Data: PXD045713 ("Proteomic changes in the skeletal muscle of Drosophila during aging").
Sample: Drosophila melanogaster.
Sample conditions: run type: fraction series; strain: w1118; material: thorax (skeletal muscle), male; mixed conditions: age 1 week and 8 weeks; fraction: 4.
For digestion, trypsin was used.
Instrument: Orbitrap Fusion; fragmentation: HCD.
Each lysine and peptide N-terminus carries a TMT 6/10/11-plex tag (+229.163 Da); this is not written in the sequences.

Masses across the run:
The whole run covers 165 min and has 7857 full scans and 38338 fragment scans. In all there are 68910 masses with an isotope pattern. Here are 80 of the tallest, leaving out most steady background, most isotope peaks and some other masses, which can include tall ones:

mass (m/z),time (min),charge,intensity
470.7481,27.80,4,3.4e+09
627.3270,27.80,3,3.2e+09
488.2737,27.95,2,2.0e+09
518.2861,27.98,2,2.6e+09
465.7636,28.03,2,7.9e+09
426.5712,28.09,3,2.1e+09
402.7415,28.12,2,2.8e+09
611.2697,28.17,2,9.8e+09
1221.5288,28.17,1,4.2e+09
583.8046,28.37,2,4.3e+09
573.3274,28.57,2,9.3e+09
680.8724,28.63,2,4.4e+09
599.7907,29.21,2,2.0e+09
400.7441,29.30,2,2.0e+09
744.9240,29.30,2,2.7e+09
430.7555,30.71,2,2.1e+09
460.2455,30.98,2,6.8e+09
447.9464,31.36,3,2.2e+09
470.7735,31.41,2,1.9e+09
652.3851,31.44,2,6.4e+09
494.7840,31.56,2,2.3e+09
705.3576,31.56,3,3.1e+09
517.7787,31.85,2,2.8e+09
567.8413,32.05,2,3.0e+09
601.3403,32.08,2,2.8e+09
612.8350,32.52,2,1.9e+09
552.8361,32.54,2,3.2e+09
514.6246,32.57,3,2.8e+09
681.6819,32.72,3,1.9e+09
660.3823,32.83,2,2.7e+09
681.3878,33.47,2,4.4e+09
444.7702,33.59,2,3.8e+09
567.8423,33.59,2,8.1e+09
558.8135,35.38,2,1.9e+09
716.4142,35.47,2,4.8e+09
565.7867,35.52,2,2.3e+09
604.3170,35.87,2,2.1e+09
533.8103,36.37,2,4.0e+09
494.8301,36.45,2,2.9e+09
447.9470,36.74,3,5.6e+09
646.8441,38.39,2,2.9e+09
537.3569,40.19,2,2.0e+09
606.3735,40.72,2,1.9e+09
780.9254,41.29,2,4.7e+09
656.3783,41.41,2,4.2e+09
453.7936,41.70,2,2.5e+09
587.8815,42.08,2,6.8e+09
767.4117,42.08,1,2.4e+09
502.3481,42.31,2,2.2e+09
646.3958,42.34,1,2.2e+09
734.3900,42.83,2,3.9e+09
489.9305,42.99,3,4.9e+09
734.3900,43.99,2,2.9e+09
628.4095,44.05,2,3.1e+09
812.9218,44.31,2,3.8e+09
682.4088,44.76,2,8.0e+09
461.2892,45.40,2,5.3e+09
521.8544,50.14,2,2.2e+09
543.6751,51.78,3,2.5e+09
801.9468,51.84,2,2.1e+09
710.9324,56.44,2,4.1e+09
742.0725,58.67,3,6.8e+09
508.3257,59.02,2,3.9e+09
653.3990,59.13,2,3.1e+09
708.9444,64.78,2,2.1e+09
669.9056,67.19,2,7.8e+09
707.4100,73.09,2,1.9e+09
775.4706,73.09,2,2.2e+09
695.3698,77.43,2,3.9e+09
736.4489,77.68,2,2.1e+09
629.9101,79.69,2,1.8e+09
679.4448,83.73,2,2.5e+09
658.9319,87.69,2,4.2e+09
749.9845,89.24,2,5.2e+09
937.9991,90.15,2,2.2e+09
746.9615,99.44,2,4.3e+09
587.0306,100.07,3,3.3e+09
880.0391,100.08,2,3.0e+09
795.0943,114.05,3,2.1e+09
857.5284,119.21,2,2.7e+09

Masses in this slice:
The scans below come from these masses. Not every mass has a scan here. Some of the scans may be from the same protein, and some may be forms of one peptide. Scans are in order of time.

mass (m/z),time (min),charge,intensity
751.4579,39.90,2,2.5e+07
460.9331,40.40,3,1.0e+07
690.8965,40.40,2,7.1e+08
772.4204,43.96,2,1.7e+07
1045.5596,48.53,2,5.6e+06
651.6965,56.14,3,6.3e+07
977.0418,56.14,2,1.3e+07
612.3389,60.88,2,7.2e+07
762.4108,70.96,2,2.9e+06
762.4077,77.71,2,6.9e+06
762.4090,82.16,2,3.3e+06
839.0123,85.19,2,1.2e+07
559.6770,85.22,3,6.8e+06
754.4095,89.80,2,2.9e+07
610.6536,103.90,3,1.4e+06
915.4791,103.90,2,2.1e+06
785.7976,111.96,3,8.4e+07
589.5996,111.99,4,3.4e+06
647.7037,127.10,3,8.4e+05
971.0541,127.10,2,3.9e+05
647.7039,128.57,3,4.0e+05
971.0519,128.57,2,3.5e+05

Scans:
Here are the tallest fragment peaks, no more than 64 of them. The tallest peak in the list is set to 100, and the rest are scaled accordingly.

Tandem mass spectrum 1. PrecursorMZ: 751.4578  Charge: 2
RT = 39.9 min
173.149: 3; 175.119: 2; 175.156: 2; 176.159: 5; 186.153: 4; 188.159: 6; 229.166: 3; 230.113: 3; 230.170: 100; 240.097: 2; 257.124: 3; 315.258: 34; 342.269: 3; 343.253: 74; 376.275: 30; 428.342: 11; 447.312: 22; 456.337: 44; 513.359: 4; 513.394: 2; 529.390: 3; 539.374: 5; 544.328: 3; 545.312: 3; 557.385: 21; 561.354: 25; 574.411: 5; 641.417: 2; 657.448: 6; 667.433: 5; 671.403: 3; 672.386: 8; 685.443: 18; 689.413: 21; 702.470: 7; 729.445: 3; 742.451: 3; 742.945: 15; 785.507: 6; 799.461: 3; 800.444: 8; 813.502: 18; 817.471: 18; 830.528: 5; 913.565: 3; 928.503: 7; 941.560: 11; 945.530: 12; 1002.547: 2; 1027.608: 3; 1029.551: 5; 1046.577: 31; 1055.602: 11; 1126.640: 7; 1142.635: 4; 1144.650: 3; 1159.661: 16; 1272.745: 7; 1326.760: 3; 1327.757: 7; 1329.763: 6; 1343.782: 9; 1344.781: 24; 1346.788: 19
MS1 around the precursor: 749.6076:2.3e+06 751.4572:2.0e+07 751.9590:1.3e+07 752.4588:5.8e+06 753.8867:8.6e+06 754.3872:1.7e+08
Peak labels:
y1 376.275
y2 447.312
y3 561.354
y4 689.413
y5 817.471
y6 945.530
y7 1046.577
y8 1159.661
b1 343.253
b2 456.337
b3 557.385
b4 685.443
b5 813.502
b6 941.560
b7 1055.602
b8 1126.640
y3-NH3 544.328
y4-H2O 671.403
y4-NH3 672.386
y5-NH3 800.444
y6-NH3 928.503
y7-NH3 1029.551
y8-NH3 1142.635
b3-H2O 539.374
b4-H2O 667.433
a1 315.258
a2 428.342
a3 529.390
a4 657.448
a5 785.507
a6 913.565
a7 1027.608
prec-H2O^2 742.451
prec-NH3^2 742.945
TQ internal 230.113
QQ internal 257.124
whole tag 230.170
Potential peptides:
1. LITQQQNAK: 0.99
From: Titin (sls, Q9I7U4)

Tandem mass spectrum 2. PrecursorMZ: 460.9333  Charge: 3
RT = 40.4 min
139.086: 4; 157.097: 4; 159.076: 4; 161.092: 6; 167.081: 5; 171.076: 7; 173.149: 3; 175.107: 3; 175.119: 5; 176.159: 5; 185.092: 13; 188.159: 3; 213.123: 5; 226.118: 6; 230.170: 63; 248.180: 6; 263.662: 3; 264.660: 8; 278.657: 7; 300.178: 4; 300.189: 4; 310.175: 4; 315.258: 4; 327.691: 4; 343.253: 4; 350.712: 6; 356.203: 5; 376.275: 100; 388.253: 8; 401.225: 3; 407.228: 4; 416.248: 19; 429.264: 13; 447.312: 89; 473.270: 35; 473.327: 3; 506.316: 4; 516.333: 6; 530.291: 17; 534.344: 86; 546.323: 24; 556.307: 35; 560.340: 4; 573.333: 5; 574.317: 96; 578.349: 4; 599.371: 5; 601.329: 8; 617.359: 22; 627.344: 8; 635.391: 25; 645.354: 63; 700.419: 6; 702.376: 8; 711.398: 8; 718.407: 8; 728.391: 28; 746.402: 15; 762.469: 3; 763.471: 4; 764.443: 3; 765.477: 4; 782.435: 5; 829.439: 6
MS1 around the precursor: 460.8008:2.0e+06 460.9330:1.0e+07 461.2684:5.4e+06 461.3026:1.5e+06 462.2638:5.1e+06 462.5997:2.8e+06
Peak labels:
y1 376.275
y2 447.312
y3 534.344
y4 635.391
b1 416.248
b2 473.270
b3 574.317
b4 645.354
b5 746.402
y3-H2O 516.333
b3-H2O 556.307
b4-H2O 627.344
b5-H2O 728.391
b6-H2O 829.439
a1 388.253
a3 546.323
a4 617.359
a5 718.407
GT internal 159.076
whole tag 230.170
Potential peptides:
1. WGTATTSAK: 0.99
From: Titin (sls, Q9I7U4)

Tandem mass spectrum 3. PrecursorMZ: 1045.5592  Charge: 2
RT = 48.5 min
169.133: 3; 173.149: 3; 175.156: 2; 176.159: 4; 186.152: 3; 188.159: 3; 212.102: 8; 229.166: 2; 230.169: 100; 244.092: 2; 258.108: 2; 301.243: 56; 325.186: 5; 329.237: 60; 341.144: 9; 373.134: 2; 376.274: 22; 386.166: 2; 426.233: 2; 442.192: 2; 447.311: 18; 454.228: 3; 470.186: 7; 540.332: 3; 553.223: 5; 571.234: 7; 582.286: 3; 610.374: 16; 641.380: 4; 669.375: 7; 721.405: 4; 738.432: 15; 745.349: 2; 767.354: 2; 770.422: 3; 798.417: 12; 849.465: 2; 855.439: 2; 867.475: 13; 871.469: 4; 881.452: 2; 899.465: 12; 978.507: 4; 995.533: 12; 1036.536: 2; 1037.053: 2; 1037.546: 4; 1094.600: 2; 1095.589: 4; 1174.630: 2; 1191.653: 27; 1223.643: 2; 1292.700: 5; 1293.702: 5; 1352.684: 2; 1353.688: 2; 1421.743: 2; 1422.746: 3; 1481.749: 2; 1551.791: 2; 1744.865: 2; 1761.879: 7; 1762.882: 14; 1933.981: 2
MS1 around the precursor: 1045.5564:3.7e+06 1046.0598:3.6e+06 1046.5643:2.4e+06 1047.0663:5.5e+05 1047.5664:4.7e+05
Peak labels:
y1 376.274
y2 447.311
y3 610.374
y4 738.432
y5 867.475
y6 995.533
y7 1094.600
y8 1191.653
y9 1292.700
y10 1421.743
y13 1761.879
y13^2 881.452
b1 329.237
b3 540.332
b4 669.375
b5 798.417
b6 899.465
b8 1095.589
b9 1223.643
b10 1352.684
y4-NH3 721.405
y5-H2O 849.465
y8-NH3 1174.630
y13-NH3 1744.865
b7-H2O 978.507
a1 301.243
a4 641.380
a5 770.422
a6 871.469
prec-NH3^2 1037.053
PN internal 212.102
NE internal 244.092
QE internal 258.108
PVQ internal 325.186
PNE internal 341.144
NEE internal 373.134
QEQ internal 386.166
TPVQ internal 426.233
PVQE internal 454.228
PNEE internal 470.186
PNEET internal 571.234
PVQEQ internal 582.286
PVQEQY internal 745.349
whole tag 230.169
prec-NH3^2+i 1037.546
y9+i 1293.702
b10+i 1353.688
y10+i 1422.746
y13+i 1762.882
Potential peptides:
1. VPNEETPVQEQYAK: 0.99
From: Titin (sls, Q9I7U4)

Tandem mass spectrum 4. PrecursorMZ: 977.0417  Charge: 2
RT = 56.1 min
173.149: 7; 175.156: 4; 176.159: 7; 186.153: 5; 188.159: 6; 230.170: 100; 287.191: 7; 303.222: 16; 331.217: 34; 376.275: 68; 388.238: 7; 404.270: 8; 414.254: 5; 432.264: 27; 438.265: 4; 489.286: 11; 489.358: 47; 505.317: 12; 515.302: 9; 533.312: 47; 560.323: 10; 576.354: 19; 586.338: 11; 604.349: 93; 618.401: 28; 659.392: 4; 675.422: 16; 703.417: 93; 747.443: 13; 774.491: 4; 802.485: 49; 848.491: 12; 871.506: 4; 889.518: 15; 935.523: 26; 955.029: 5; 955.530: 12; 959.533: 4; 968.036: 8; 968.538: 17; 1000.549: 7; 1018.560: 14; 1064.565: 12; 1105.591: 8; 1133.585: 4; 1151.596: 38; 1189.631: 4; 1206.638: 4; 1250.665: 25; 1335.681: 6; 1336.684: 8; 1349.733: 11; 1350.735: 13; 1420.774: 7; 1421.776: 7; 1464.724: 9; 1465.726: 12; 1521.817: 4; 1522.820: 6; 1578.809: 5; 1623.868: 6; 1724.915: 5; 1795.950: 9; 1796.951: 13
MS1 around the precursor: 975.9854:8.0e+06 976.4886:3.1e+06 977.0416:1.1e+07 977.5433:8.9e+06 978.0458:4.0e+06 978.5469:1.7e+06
Peak labels:
y1 376.275
y2 489.358
y3 618.401
y4 747.443
y5 848.491
y6 935.523
y7 1064.565
y8 1151.596
y9 1250.665
y10 1349.733
y11 1420.774
y12 1521.817
b1 331.217
b2 432.264
b3 533.312
b4 604.349
b5 703.417
b6 802.485
b7 889.518
b8 1018.560
b9 1105.591
b10 1206.638
b11 1335.681
b12 1464.724
y8-H2O 1133.585
b2-H2O 414.254
b3-H2O 515.302
b4-H2O 586.338
b7-H2O 871.506
b8-H2O 1000.549
a1 303.222
a2 404.270
a3 505.317
a4 576.354
a5 675.422
a6 774.491
prec-H2O^2 968.036
whole tag 230.170
prec-H2O^2+i 968.538
b11+i 1336.684
y10+i 1350.735
y11+i 1421.776
b12+i 1465.726
y12+i 1522.820
Potential peptides:
1. TTTAVVSESTEELK: 0.99
From: Titin (sls, Q9I7U4)

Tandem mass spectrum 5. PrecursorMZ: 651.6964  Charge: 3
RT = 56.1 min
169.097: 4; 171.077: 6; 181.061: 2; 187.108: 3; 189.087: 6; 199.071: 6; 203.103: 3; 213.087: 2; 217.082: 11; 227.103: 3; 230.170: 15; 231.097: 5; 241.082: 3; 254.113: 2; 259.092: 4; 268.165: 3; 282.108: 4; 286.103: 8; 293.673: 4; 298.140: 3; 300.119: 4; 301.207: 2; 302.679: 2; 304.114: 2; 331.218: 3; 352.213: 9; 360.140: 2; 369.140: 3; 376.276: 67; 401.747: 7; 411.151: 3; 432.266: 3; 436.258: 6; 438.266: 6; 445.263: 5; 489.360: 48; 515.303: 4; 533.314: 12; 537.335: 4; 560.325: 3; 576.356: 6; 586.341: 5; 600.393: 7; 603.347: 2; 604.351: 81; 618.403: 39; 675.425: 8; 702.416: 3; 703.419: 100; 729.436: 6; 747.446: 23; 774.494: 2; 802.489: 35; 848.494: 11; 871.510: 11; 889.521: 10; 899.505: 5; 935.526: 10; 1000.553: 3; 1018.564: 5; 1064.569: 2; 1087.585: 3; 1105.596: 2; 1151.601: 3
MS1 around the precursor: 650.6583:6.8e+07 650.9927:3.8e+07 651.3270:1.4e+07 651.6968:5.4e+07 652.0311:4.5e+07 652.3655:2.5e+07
The same neutral mass as scan 4, in a different charge state and at about the same time. Recurring here: scan 4's y1, y2, y3, y4, y5, y6, y7 and y8.
Peak labels:
y1 376.276
y2 489.360
y3 618.403
y4 747.446
y5 848.494
y6 935.526
y7 1064.569
y8 1151.601
b1 331.218
b2 432.266
b3 533.314
b4 604.351
b5 703.419
b6 802.489
b7 889.521
b8 1018.564
b9 1105.596
y3-H2O 600.393
y4-H2O 729.436
b3-H2O 515.303
b4-H2O 586.341
b7-H2O 871.510
b8-H2O 1000.553
b9-H2O 1087.585
a4 576.356
a5 675.425
a6 774.494
VS-H2O internal 169.097
ST-H2O internal 171.077
VS internal 187.108
ST internal 189.087
SE-H2O internal 199.071
TT internal 203.103
TE-H2O internal 213.087
SE internal 217.082
TE internal 231.097
EE-H2O internal 241.082
EE internal 259.092
SES-H2O internal 286.103
SES internal 304.114
TEE internal 360.140
whole tag 230.170
Potential peptides:
1. TTTAVVSESTEELK: 0.99
From: Titin (sls, Q9I7U4)

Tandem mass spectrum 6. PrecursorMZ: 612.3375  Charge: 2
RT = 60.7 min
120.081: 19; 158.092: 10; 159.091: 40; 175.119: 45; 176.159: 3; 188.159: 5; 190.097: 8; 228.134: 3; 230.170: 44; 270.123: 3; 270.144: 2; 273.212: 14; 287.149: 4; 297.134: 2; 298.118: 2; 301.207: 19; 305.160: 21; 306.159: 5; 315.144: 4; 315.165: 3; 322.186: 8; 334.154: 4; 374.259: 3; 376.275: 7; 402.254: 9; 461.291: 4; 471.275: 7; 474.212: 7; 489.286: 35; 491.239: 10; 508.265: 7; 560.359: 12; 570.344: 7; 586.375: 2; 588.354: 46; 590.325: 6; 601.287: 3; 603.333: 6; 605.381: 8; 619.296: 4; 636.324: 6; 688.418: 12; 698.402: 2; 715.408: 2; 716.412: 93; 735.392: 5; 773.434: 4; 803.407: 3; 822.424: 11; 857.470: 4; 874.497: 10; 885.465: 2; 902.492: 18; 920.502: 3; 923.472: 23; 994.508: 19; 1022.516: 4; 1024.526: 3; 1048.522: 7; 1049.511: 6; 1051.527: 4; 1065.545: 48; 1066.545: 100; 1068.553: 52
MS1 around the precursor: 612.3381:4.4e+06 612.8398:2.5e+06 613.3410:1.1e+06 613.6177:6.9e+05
Peak labels:
y1 175.119
y2 322.186
y3 508.265
y4 636.324
y5 735.392
y6 822.424
y7 923.472
b1 301.207
b2 402.254
b3 489.286
b4 588.354
b5 716.412
b6 902.492
y1-NH3 158.092
y2-NH3 305.160
y3-NH3 491.239
y4-NH3 619.296
b3-H2O 471.275
b4-H2O 570.344
b5-H2O 698.402
b6-NH3 885.465
a1 273.212
a2 374.259
a3 461.291
a4 560.359
a5 688.418
a6 874.497
prec-H2O^2 603.333
VQ internal 228.134
QW-CO internal 287.149
WF-CO internal 306.159
QW internal 315.144
SVQ internal 315.165
WF internal 334.154
imm(F) 120.081
imm(W) 159.091
whole tag 230.170
Potential peptides:
1. ATSVQWFR: 0.99
From: Titin (sls, Q9I7U4)

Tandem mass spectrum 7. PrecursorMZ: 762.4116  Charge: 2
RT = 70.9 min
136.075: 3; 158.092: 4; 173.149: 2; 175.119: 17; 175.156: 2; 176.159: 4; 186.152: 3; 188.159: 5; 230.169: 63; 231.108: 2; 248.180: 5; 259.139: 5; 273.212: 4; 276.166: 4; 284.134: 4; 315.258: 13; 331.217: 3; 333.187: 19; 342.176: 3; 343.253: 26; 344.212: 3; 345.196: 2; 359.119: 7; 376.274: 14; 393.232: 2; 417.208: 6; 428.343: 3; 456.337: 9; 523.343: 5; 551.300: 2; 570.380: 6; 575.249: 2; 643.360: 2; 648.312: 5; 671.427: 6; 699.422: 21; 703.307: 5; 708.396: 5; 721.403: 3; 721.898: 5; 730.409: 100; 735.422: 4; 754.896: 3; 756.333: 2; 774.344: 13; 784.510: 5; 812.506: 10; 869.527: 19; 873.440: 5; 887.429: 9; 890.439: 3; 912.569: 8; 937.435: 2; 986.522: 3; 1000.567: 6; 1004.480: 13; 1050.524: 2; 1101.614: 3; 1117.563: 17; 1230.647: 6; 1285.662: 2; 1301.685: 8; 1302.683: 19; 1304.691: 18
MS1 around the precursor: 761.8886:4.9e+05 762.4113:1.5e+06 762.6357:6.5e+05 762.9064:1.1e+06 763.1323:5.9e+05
Peak labels:
y1 175.119
y2 276.166
b1 343.253
b2 456.337
b3 570.380
b4 699.422
b5 812.506
b6 869.527
b7 1000.567
b8 1101.614
y1-NH3 158.092
y2-NH3 259.139
y6-CH4SO 648.312
y8-CH4SO 890.439
y9-CH4SO 1004.480
y10-CH4SO 1117.563
b9-H2O 1230.647
a1 315.258
a2 428.343
a4 671.427
a5 784.510
prec-CH4SO^2 730.409
whole tag 230.169
Potential peptides:
1. LINEIGMTM(ox)TR: 0.98
From: Titin (sls, Q9I7U4)

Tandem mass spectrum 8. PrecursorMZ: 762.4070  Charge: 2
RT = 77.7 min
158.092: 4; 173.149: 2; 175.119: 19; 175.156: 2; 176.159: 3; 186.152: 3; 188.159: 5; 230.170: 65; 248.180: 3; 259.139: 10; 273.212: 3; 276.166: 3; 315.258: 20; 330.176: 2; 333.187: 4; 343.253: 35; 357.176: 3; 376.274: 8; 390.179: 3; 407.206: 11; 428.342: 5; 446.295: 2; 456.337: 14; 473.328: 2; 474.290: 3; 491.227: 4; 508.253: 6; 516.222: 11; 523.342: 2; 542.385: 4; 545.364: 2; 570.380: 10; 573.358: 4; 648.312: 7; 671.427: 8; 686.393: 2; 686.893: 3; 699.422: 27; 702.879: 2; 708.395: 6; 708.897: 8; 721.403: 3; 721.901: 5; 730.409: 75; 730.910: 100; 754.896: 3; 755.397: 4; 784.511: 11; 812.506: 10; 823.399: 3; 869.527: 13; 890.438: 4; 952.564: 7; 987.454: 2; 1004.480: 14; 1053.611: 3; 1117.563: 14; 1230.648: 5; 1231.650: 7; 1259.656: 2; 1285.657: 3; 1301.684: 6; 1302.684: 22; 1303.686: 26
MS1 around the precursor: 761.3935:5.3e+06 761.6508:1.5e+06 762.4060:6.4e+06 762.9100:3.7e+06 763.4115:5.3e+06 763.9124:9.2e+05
Same precursor as scan 7, but 7 min later. A modification may sit on another residue here, which would move the fragments between the two sites. Recurring here: scan 7's b1, b2, b3, b4, b5, b6, y1 and y2.
Peak labels:
y1 175.119
y2 276.166
y3 407.206
y4 508.253
b1 343.253
b2 456.337
b3 570.380
b4 699.422
b5 812.506
b6 869.527
y1-NH3 158.092
y2-NH3 259.139
y3-NH3 390.179
y4-NH3 491.227
y6-CH4SO 648.312
y8-CH4SO 890.438
y9-CH4SO 1004.480
y10-CH4SO 1117.563
b7-CH4SO 952.564
b8-CH4SO 1053.611
b9-H2O 1230.648
a1 315.258
a2 428.342
a3 542.385
a4 671.427
a5 784.511
prec-CH4SO^2 730.409
INE internal 357.176
whole tag 230.170
prec-CH4SO^2+i 730.910
b9-H2O+i 1231.650
Potential peptides:
1. LINEIGM(ox)TMTR: 0.99
From: Titin (sls, Q9I7U4)

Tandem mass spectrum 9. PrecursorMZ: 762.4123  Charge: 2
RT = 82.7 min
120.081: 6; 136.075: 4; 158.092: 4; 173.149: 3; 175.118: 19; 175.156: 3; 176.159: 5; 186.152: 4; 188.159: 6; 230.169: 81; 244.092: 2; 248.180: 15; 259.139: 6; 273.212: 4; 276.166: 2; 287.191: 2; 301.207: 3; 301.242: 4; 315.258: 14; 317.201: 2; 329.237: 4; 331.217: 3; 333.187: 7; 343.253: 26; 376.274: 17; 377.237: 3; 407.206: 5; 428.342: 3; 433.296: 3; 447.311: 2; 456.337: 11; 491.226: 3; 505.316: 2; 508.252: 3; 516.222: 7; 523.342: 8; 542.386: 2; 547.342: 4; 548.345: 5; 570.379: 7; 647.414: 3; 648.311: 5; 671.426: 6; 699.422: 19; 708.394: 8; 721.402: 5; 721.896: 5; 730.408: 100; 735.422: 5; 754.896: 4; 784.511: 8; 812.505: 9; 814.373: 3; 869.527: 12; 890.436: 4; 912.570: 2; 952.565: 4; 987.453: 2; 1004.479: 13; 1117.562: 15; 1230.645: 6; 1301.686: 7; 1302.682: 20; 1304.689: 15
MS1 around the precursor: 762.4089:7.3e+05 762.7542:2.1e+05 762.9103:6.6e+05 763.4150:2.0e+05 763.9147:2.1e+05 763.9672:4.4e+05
The same precursor as scan 7, but 12 min later. A modification may sit on another residue here, which would move the fragments between the two sites. Shared peaks include scan 7's b1, b2, b3, b4, b5, b6, y1 and y2.
Peak labels:
y1 175.118
y2 276.166
y3 407.206
y4 508.252
b1 343.253
b2 456.337
b3 570.379
b4 699.422
b5 812.505
b6 869.527
y1-NH3 158.092
y2-NH3 259.139
y4-NH3 491.226
y6-CH4SO 648.311
y8-CH4SO 890.436
y9-CH4SO 1004.479
y10-CH4SO 1117.562
b7-CH4SO 952.565
b9-H2O 1230.645
a1 315.258
a2 428.342
a3 542.386
a4 671.426
a5 784.511
prec-CH4SO^2 730.408
whole tag 230.169
Potential peptides:
1. LINEIGM(ox)TMTR: 0.90
From: Titin (sls, Q9I7U4)

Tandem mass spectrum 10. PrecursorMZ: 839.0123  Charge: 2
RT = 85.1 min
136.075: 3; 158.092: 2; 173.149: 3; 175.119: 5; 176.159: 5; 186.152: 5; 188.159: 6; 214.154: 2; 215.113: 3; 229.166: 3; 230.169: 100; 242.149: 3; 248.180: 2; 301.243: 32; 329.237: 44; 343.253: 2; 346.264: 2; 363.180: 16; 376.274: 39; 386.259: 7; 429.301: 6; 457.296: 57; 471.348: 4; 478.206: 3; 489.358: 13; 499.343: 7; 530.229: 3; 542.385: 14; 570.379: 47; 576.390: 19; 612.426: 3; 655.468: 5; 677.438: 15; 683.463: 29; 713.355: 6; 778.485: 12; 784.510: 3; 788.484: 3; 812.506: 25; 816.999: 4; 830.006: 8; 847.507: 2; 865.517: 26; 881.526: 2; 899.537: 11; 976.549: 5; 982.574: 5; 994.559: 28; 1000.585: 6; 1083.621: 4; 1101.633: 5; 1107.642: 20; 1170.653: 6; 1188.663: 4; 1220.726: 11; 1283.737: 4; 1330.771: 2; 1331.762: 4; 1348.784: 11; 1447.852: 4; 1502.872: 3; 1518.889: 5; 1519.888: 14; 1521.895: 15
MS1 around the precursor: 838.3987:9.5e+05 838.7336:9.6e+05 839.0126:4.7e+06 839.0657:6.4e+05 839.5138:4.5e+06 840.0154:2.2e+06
Peak labels:
y1 376.274
y2 489.358
y3 576.390
y4 677.438
y5 778.485
y6 865.517
y7 994.559
y8 1107.642
y9 1220.726
y10 1348.784
b1 329.237
b2 457.296
b3 570.379
b4 683.463
b5 812.506
b6 899.537
b7 1000.585
b8 1101.633
b9 1188.663
y2-H2O 471.348
y6-H2O 847.507
y7-H2O 976.549
y10-H2O 1330.771
y10-NH3 1331.762
b6-H2O 881.526
b7-H2O 982.574
b8-H2O 1083.621
b9-H2O 1170.653
b10-H2O 1283.737
a1 301.243
a2 429.301
a3 542.385
a4 655.468
a5 784.510
prec-H2O^2 830.006
QL-CO internal 214.154
QL internal 242.149
whole tag 230.169
Potential peptides:
1. VQLIESTTSLK: 0.99
From: Titin (sls, Q9I7U4)

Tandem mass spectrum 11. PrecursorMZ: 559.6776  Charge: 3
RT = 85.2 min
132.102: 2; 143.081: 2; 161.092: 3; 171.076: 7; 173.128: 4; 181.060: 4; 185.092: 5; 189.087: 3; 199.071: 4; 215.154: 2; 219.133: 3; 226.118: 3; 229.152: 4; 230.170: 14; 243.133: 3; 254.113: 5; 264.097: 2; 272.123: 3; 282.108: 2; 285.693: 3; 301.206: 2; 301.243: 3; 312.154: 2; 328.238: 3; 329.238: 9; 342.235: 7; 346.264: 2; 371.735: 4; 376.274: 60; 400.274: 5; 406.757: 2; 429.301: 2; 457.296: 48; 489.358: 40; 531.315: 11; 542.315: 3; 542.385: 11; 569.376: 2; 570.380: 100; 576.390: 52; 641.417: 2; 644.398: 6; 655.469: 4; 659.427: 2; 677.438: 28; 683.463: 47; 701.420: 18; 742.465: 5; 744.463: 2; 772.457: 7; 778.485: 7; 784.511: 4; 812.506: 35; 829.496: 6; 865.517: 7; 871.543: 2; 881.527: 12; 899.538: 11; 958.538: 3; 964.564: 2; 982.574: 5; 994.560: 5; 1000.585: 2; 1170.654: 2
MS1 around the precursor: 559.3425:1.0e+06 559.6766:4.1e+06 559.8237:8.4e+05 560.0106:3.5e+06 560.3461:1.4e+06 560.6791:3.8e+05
Same neutral mass as scan 10, in a different charge state and at about the same time. Recurring here: scan 10's b7, y1, y2, y3, y4, y5, y6 and y7.
Peak labels:
y1 376.274
y2 489.358
y3 576.390
y4 677.438
y5 778.485
y6 865.517
y7 994.560
b1 329.238
b2 457.296
b3 570.380
b4 683.463
b5 812.506
b6 899.538
b7 1000.585
y4-H2O 659.427
b6-H2O 881.527
b7-H2O 982.574
b9-H2O 1170.654
a1 301.243
a2 429.301
a3 542.385
a4 655.469
a5 784.511
a6 871.543
ST-CO internal 161.092
ST-H2O internal 171.076
ST internal 189.087
IE internal 243.133
whole tag 230.170
Potential peptides:
1. VQLIESTTSLK: 0.99
From: Titin (sls, Q9I7U4)

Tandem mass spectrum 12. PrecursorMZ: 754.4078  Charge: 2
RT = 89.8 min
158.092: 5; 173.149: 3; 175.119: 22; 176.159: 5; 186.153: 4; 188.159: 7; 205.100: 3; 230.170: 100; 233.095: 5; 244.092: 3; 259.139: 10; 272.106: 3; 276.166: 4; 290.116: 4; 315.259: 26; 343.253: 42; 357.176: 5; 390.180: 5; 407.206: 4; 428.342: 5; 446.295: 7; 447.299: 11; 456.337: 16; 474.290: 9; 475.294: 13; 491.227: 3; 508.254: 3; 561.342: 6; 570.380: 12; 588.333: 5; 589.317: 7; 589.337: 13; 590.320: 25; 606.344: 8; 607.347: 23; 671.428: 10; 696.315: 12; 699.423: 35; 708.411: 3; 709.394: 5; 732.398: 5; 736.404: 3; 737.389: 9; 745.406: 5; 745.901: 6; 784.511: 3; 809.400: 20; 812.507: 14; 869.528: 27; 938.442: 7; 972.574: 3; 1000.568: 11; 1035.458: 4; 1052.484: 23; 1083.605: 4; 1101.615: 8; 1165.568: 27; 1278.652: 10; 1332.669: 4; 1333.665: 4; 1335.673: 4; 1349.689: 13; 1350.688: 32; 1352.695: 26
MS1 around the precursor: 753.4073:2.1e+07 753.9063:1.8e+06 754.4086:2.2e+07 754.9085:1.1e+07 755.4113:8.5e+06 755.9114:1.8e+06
Compared with scan 8, this peptide measures about 16.00 Da lighter. Recurring here: that scan's b3, b4, b5, b6, y1, y2, y3 and y4.
Peak labels:
y1 175.119
y2 276.166
y3 407.206
y4 508.254
y6 696.315
y7 809.400
y8 938.442
y9 1052.484
y10 1165.568
b1 343.253
b2 456.337
b3 570.380
b4 699.423
b5 812.507
b6 869.528
b7 1000.568
b8 1101.615
y1-NH3 158.092
y2-NH3 259.139
y3-NH3 390.180
y4-NH3 491.227
y9-NH3 1035.458
b8-H2O 1083.605
a1 315.259
a2 428.342
a4 671.428
a5 784.511
a7 972.574
prec-H2O^2 745.406
prec-NH3^2 745.901
MT-CO internal 205.100
MT internal 233.095
NE internal 244.092
GMT-H2O internal 272.106
GMT internal 290.116
INE internal 357.176
whole tag 230.170
Potential peptides:
1. LINEIGMTMTR: 0.99
From: Titin (sls, Q9I7U4)

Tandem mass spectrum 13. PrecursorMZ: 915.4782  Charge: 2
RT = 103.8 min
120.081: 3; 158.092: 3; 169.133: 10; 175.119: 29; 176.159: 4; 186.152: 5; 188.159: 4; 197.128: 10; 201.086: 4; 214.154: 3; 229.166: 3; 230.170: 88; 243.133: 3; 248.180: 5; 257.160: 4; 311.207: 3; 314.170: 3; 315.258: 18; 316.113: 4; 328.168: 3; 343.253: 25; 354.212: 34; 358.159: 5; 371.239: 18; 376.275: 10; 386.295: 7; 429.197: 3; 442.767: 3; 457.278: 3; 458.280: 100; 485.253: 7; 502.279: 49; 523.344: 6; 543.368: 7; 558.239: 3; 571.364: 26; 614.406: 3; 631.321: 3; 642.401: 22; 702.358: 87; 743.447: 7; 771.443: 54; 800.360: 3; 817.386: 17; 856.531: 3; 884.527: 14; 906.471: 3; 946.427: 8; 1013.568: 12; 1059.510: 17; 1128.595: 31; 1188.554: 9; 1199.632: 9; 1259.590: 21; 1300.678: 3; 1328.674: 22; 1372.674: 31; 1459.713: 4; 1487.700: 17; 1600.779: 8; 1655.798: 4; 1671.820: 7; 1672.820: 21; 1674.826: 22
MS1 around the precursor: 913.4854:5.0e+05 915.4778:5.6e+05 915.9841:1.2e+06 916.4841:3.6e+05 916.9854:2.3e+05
Peak labels:
y1 175.119
y3 371.239
y4 502.279
y5 631.321
y6 702.358
y7 817.386
y8 946.427
y9 1059.510
y10 1188.554
y11 1259.590
y12 1372.674
y13 1487.700
b1 343.253
b2 458.280
b3 571.364
b4 642.401
b5 771.443
b6 884.527
b7 1013.568
b8 1128.595
b9 1199.632
b10 1328.674
b11 1459.713
y1-NH3 158.092
y2-NH3 257.160
y3-NH3 354.212
y4-NH3 485.253
y7-NH3 800.360
a1 315.258
a3 543.368
a4 614.406
a5 743.447
a6 856.531
a10 1300.678
prec-H2O^2 906.471
PV-CO internal 169.133
PV internal 197.128
AE internal 201.086
EI internal 243.133
IAE internal 314.170
EDA internal 316.113
MPV internal 328.168
IED internal 358.159
DIAE internal 429.197
whole tag 230.170
Potential peptides:
1. LDIAEIEDAEMPVR: 0.99
From: Titin (sls, Q9I7U4)

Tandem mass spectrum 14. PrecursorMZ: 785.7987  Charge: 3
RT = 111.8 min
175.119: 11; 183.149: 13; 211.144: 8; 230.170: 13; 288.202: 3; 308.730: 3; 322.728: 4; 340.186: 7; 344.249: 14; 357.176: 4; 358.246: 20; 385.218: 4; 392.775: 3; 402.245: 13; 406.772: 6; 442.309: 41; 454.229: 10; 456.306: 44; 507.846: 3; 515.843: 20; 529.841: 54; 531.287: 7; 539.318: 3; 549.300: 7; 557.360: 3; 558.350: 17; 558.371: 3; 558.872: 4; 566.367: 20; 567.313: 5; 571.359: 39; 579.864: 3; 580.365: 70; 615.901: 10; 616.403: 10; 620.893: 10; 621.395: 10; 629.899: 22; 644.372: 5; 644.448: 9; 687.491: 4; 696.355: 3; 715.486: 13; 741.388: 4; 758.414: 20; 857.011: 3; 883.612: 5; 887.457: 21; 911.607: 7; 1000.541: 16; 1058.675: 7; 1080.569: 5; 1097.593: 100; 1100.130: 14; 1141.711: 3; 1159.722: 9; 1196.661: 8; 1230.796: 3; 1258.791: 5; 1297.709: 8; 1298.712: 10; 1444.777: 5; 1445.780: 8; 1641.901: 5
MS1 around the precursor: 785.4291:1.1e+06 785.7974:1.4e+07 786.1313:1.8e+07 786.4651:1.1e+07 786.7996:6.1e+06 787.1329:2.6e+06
Peak labels:
y1 175.119
y2 288.202
y3 402.245
y4 531.287
y5 644.372
y6 758.414
y7 887.457
y8 1000.541
y9 1097.593
y9^2 549.300
y10 1196.661
y11 1297.709
y12 1444.777
b2 644.448
b2^2 322.728
b3 715.486
b3^2 358.246
b4^2 406.772
b5 911.607
b5^2 456.306
b6 1058.675
b6^2 529.841
b7 1159.722
b7^2 580.365
b8 1258.791
b8^2 629.899
y3-NH3 385.218
y6-NH3 741.388
y9-NH3 1080.569
b7-H2O 1141.711
b7-H2O^2 571.359
b8-H2O^2 620.893
a3 687.491
a5 883.612
a8 1230.796
PL-CO internal 183.149
PL internal 211.144
PLE internal 340.186
LEN internal 357.176
PLEN internal 454.229
PLENI internal 567.313
PLENIE internal 696.355
whole tag 230.170
b8-H2O^2+i 621.395
y11+i 1298.712
y12+i 1445.780
Potential peptides:
1. GKAPVFTVPLENIENLR: 0.99
From: Titin (sls, Q9I7U4)

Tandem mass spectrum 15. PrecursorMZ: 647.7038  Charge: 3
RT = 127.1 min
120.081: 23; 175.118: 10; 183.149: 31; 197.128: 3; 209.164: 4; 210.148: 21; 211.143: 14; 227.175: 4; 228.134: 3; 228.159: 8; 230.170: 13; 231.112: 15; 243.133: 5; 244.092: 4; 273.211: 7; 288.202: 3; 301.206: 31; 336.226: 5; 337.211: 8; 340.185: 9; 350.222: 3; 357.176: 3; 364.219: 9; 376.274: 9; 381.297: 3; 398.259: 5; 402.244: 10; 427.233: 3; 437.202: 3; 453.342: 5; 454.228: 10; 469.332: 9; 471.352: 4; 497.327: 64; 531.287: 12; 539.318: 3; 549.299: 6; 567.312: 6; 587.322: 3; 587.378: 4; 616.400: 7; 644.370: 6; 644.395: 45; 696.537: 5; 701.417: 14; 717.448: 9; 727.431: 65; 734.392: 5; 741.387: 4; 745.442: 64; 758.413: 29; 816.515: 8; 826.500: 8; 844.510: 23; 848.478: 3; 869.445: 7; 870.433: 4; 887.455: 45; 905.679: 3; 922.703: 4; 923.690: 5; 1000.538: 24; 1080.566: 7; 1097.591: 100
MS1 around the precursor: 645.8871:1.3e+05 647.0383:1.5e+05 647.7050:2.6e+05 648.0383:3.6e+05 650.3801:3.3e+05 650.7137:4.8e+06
Against scan 14, this peptide measures about 414.28 Da lighter. Shared peaks include scan 14's y3, y4, y5, y6, y7, y8, y9 and y9^2. Shifted by that mass: scan 14's b3 to 301.206 (b1 here), b5 to 497.327 (b3 here), b6 to 644.395 (b4 here), b7 to 745.442 (b5 here), b8 to 844.510 (b6 here).
Peak labels:
y1 175.118
y2 288.202
y3 402.244
y4 531.287
y5 644.370
y6 758.413
y7 887.455
y8 1000.538
y9 1097.591
y9^2 549.299
b1 301.206
b2 398.259
b3 497.327
b4 644.395
b5 745.442
b6 844.510
y6-NH3 741.387
y7-H2O 869.445
y7-NH3 870.433
y9-NH3 1080.566
b5-H2O 727.431
b6-H2O 826.500
a1 273.211
a3 469.332
a4 616.400
a5 717.448
a6 816.515
PL-CO internal 183.149
PV internal 197.128
PL internal 211.143
NI internal 228.134
LE internal 243.133
EN internal 244.092
PLE internal 340.185
LEN internal 357.176
PLEN internal 454.228
PLENI internal 567.312
imm(F) 120.081
whole tag 230.170
Potential peptides:
1. APVFTVPLENIENLR: 0.99
From: Titin (sls, Q9I7U4)

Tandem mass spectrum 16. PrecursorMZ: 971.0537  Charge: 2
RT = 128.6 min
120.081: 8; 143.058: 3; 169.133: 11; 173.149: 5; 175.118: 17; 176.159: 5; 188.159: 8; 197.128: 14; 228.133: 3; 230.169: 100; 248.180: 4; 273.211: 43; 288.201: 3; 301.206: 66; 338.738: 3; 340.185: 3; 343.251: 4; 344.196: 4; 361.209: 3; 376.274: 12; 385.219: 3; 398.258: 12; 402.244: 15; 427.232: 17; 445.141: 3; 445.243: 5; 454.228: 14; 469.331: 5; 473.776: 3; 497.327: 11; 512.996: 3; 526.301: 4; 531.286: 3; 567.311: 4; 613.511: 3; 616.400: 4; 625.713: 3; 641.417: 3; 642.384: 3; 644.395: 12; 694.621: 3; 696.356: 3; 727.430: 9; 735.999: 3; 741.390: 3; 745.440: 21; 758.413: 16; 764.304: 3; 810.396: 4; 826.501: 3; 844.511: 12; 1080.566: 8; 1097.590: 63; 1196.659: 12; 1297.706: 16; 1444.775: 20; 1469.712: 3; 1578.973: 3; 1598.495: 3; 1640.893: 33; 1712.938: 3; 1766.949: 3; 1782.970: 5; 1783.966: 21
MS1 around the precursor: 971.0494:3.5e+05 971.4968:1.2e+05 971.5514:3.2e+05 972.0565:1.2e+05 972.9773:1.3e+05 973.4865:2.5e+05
The same neutral mass as scan 15, in a different charge state. Shared peaks include that scan's b5, b6, y1, y2, y3, y4, y6 and y9.
Peak labels:
y1 175.118
y2 288.201
y3 402.244
y4 531.286
y6 758.413
y9 1097.590
y10 1196.659
y11 1297.706
y12 1444.775
y14 1640.893
b1 301.206
b2 398.258
b3 497.327
b4 644.395
b5 745.440
b6 844.511
y3-NH3 385.219
y6-NH3 741.390
y9-NH3 1080.566
b5-H2O 727.430
b6-H2O 826.501
a1 273.211
a3 469.331
a4 616.400
PV-CO internal 169.133
PV internal 197.128
NI internal 228.133
PLE internal 340.185
PVF internal 344.196
PVFT internal 445.243
PLEN internal 454.228
PLENI internal 567.311
PLENIE internal 696.356
imm(F) 120.081
whole tag 230.169
Potential peptides:
1. APVFTVPLENIENLR: 0.99
From: Titin (sls, Q9I7U4)

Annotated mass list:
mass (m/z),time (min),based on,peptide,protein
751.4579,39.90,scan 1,LITQQQNAK,sls
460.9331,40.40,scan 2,WGTATTSAK,sls
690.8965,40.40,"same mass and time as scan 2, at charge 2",WGTATTSAK,sls
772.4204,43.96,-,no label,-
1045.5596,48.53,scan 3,VPNEETPVQEQYAK,sls
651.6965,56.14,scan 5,TTTAVVSESTEELK,sls
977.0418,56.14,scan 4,TTTAVVSESTEELK,sls
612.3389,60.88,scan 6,ATSVQWFR,sls
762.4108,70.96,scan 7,LINEIGMTM(ox)TR,sls
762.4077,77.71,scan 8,LINEIGM(ox)TMTR,sls
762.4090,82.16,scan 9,LINEIGM(ox)TMTR,sls
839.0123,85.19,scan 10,VQLIESTTSLK,sls
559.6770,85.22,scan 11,VQLIESTTSLK,sls
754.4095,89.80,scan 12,LINEIGMTMTR,sls
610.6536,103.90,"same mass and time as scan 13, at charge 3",LDIAEIEDAEMPVR,sls
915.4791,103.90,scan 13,LDIAEIEDAEMPVR,sls
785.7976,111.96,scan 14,GKAPVFTVPLENIENLR,sls
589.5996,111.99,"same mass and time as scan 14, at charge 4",GKAPVFTVPLENIENLR,sls
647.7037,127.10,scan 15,APVFTVPLENIENLR,sls
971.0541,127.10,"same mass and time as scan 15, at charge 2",APVFTVPLENIENLR,sls
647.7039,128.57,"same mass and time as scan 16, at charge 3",APVFTVPLENIENLR,sls
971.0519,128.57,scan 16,APVFTVPLENIENLR,sls

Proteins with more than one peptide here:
- Scans 1, 2, 3, 4, 5, 6, 7, 8, 9, 10, 11, 12, 13, 14, 15 and 16: 10 peptides of Titin (sls, Q9I7U4). These scans cover residues 3398-3414, 3757-3765, 4731-4738, 5041-5049, 7263-7273, 8499-8523, 12079-12092 and 14441-14454 of its 18141 residues.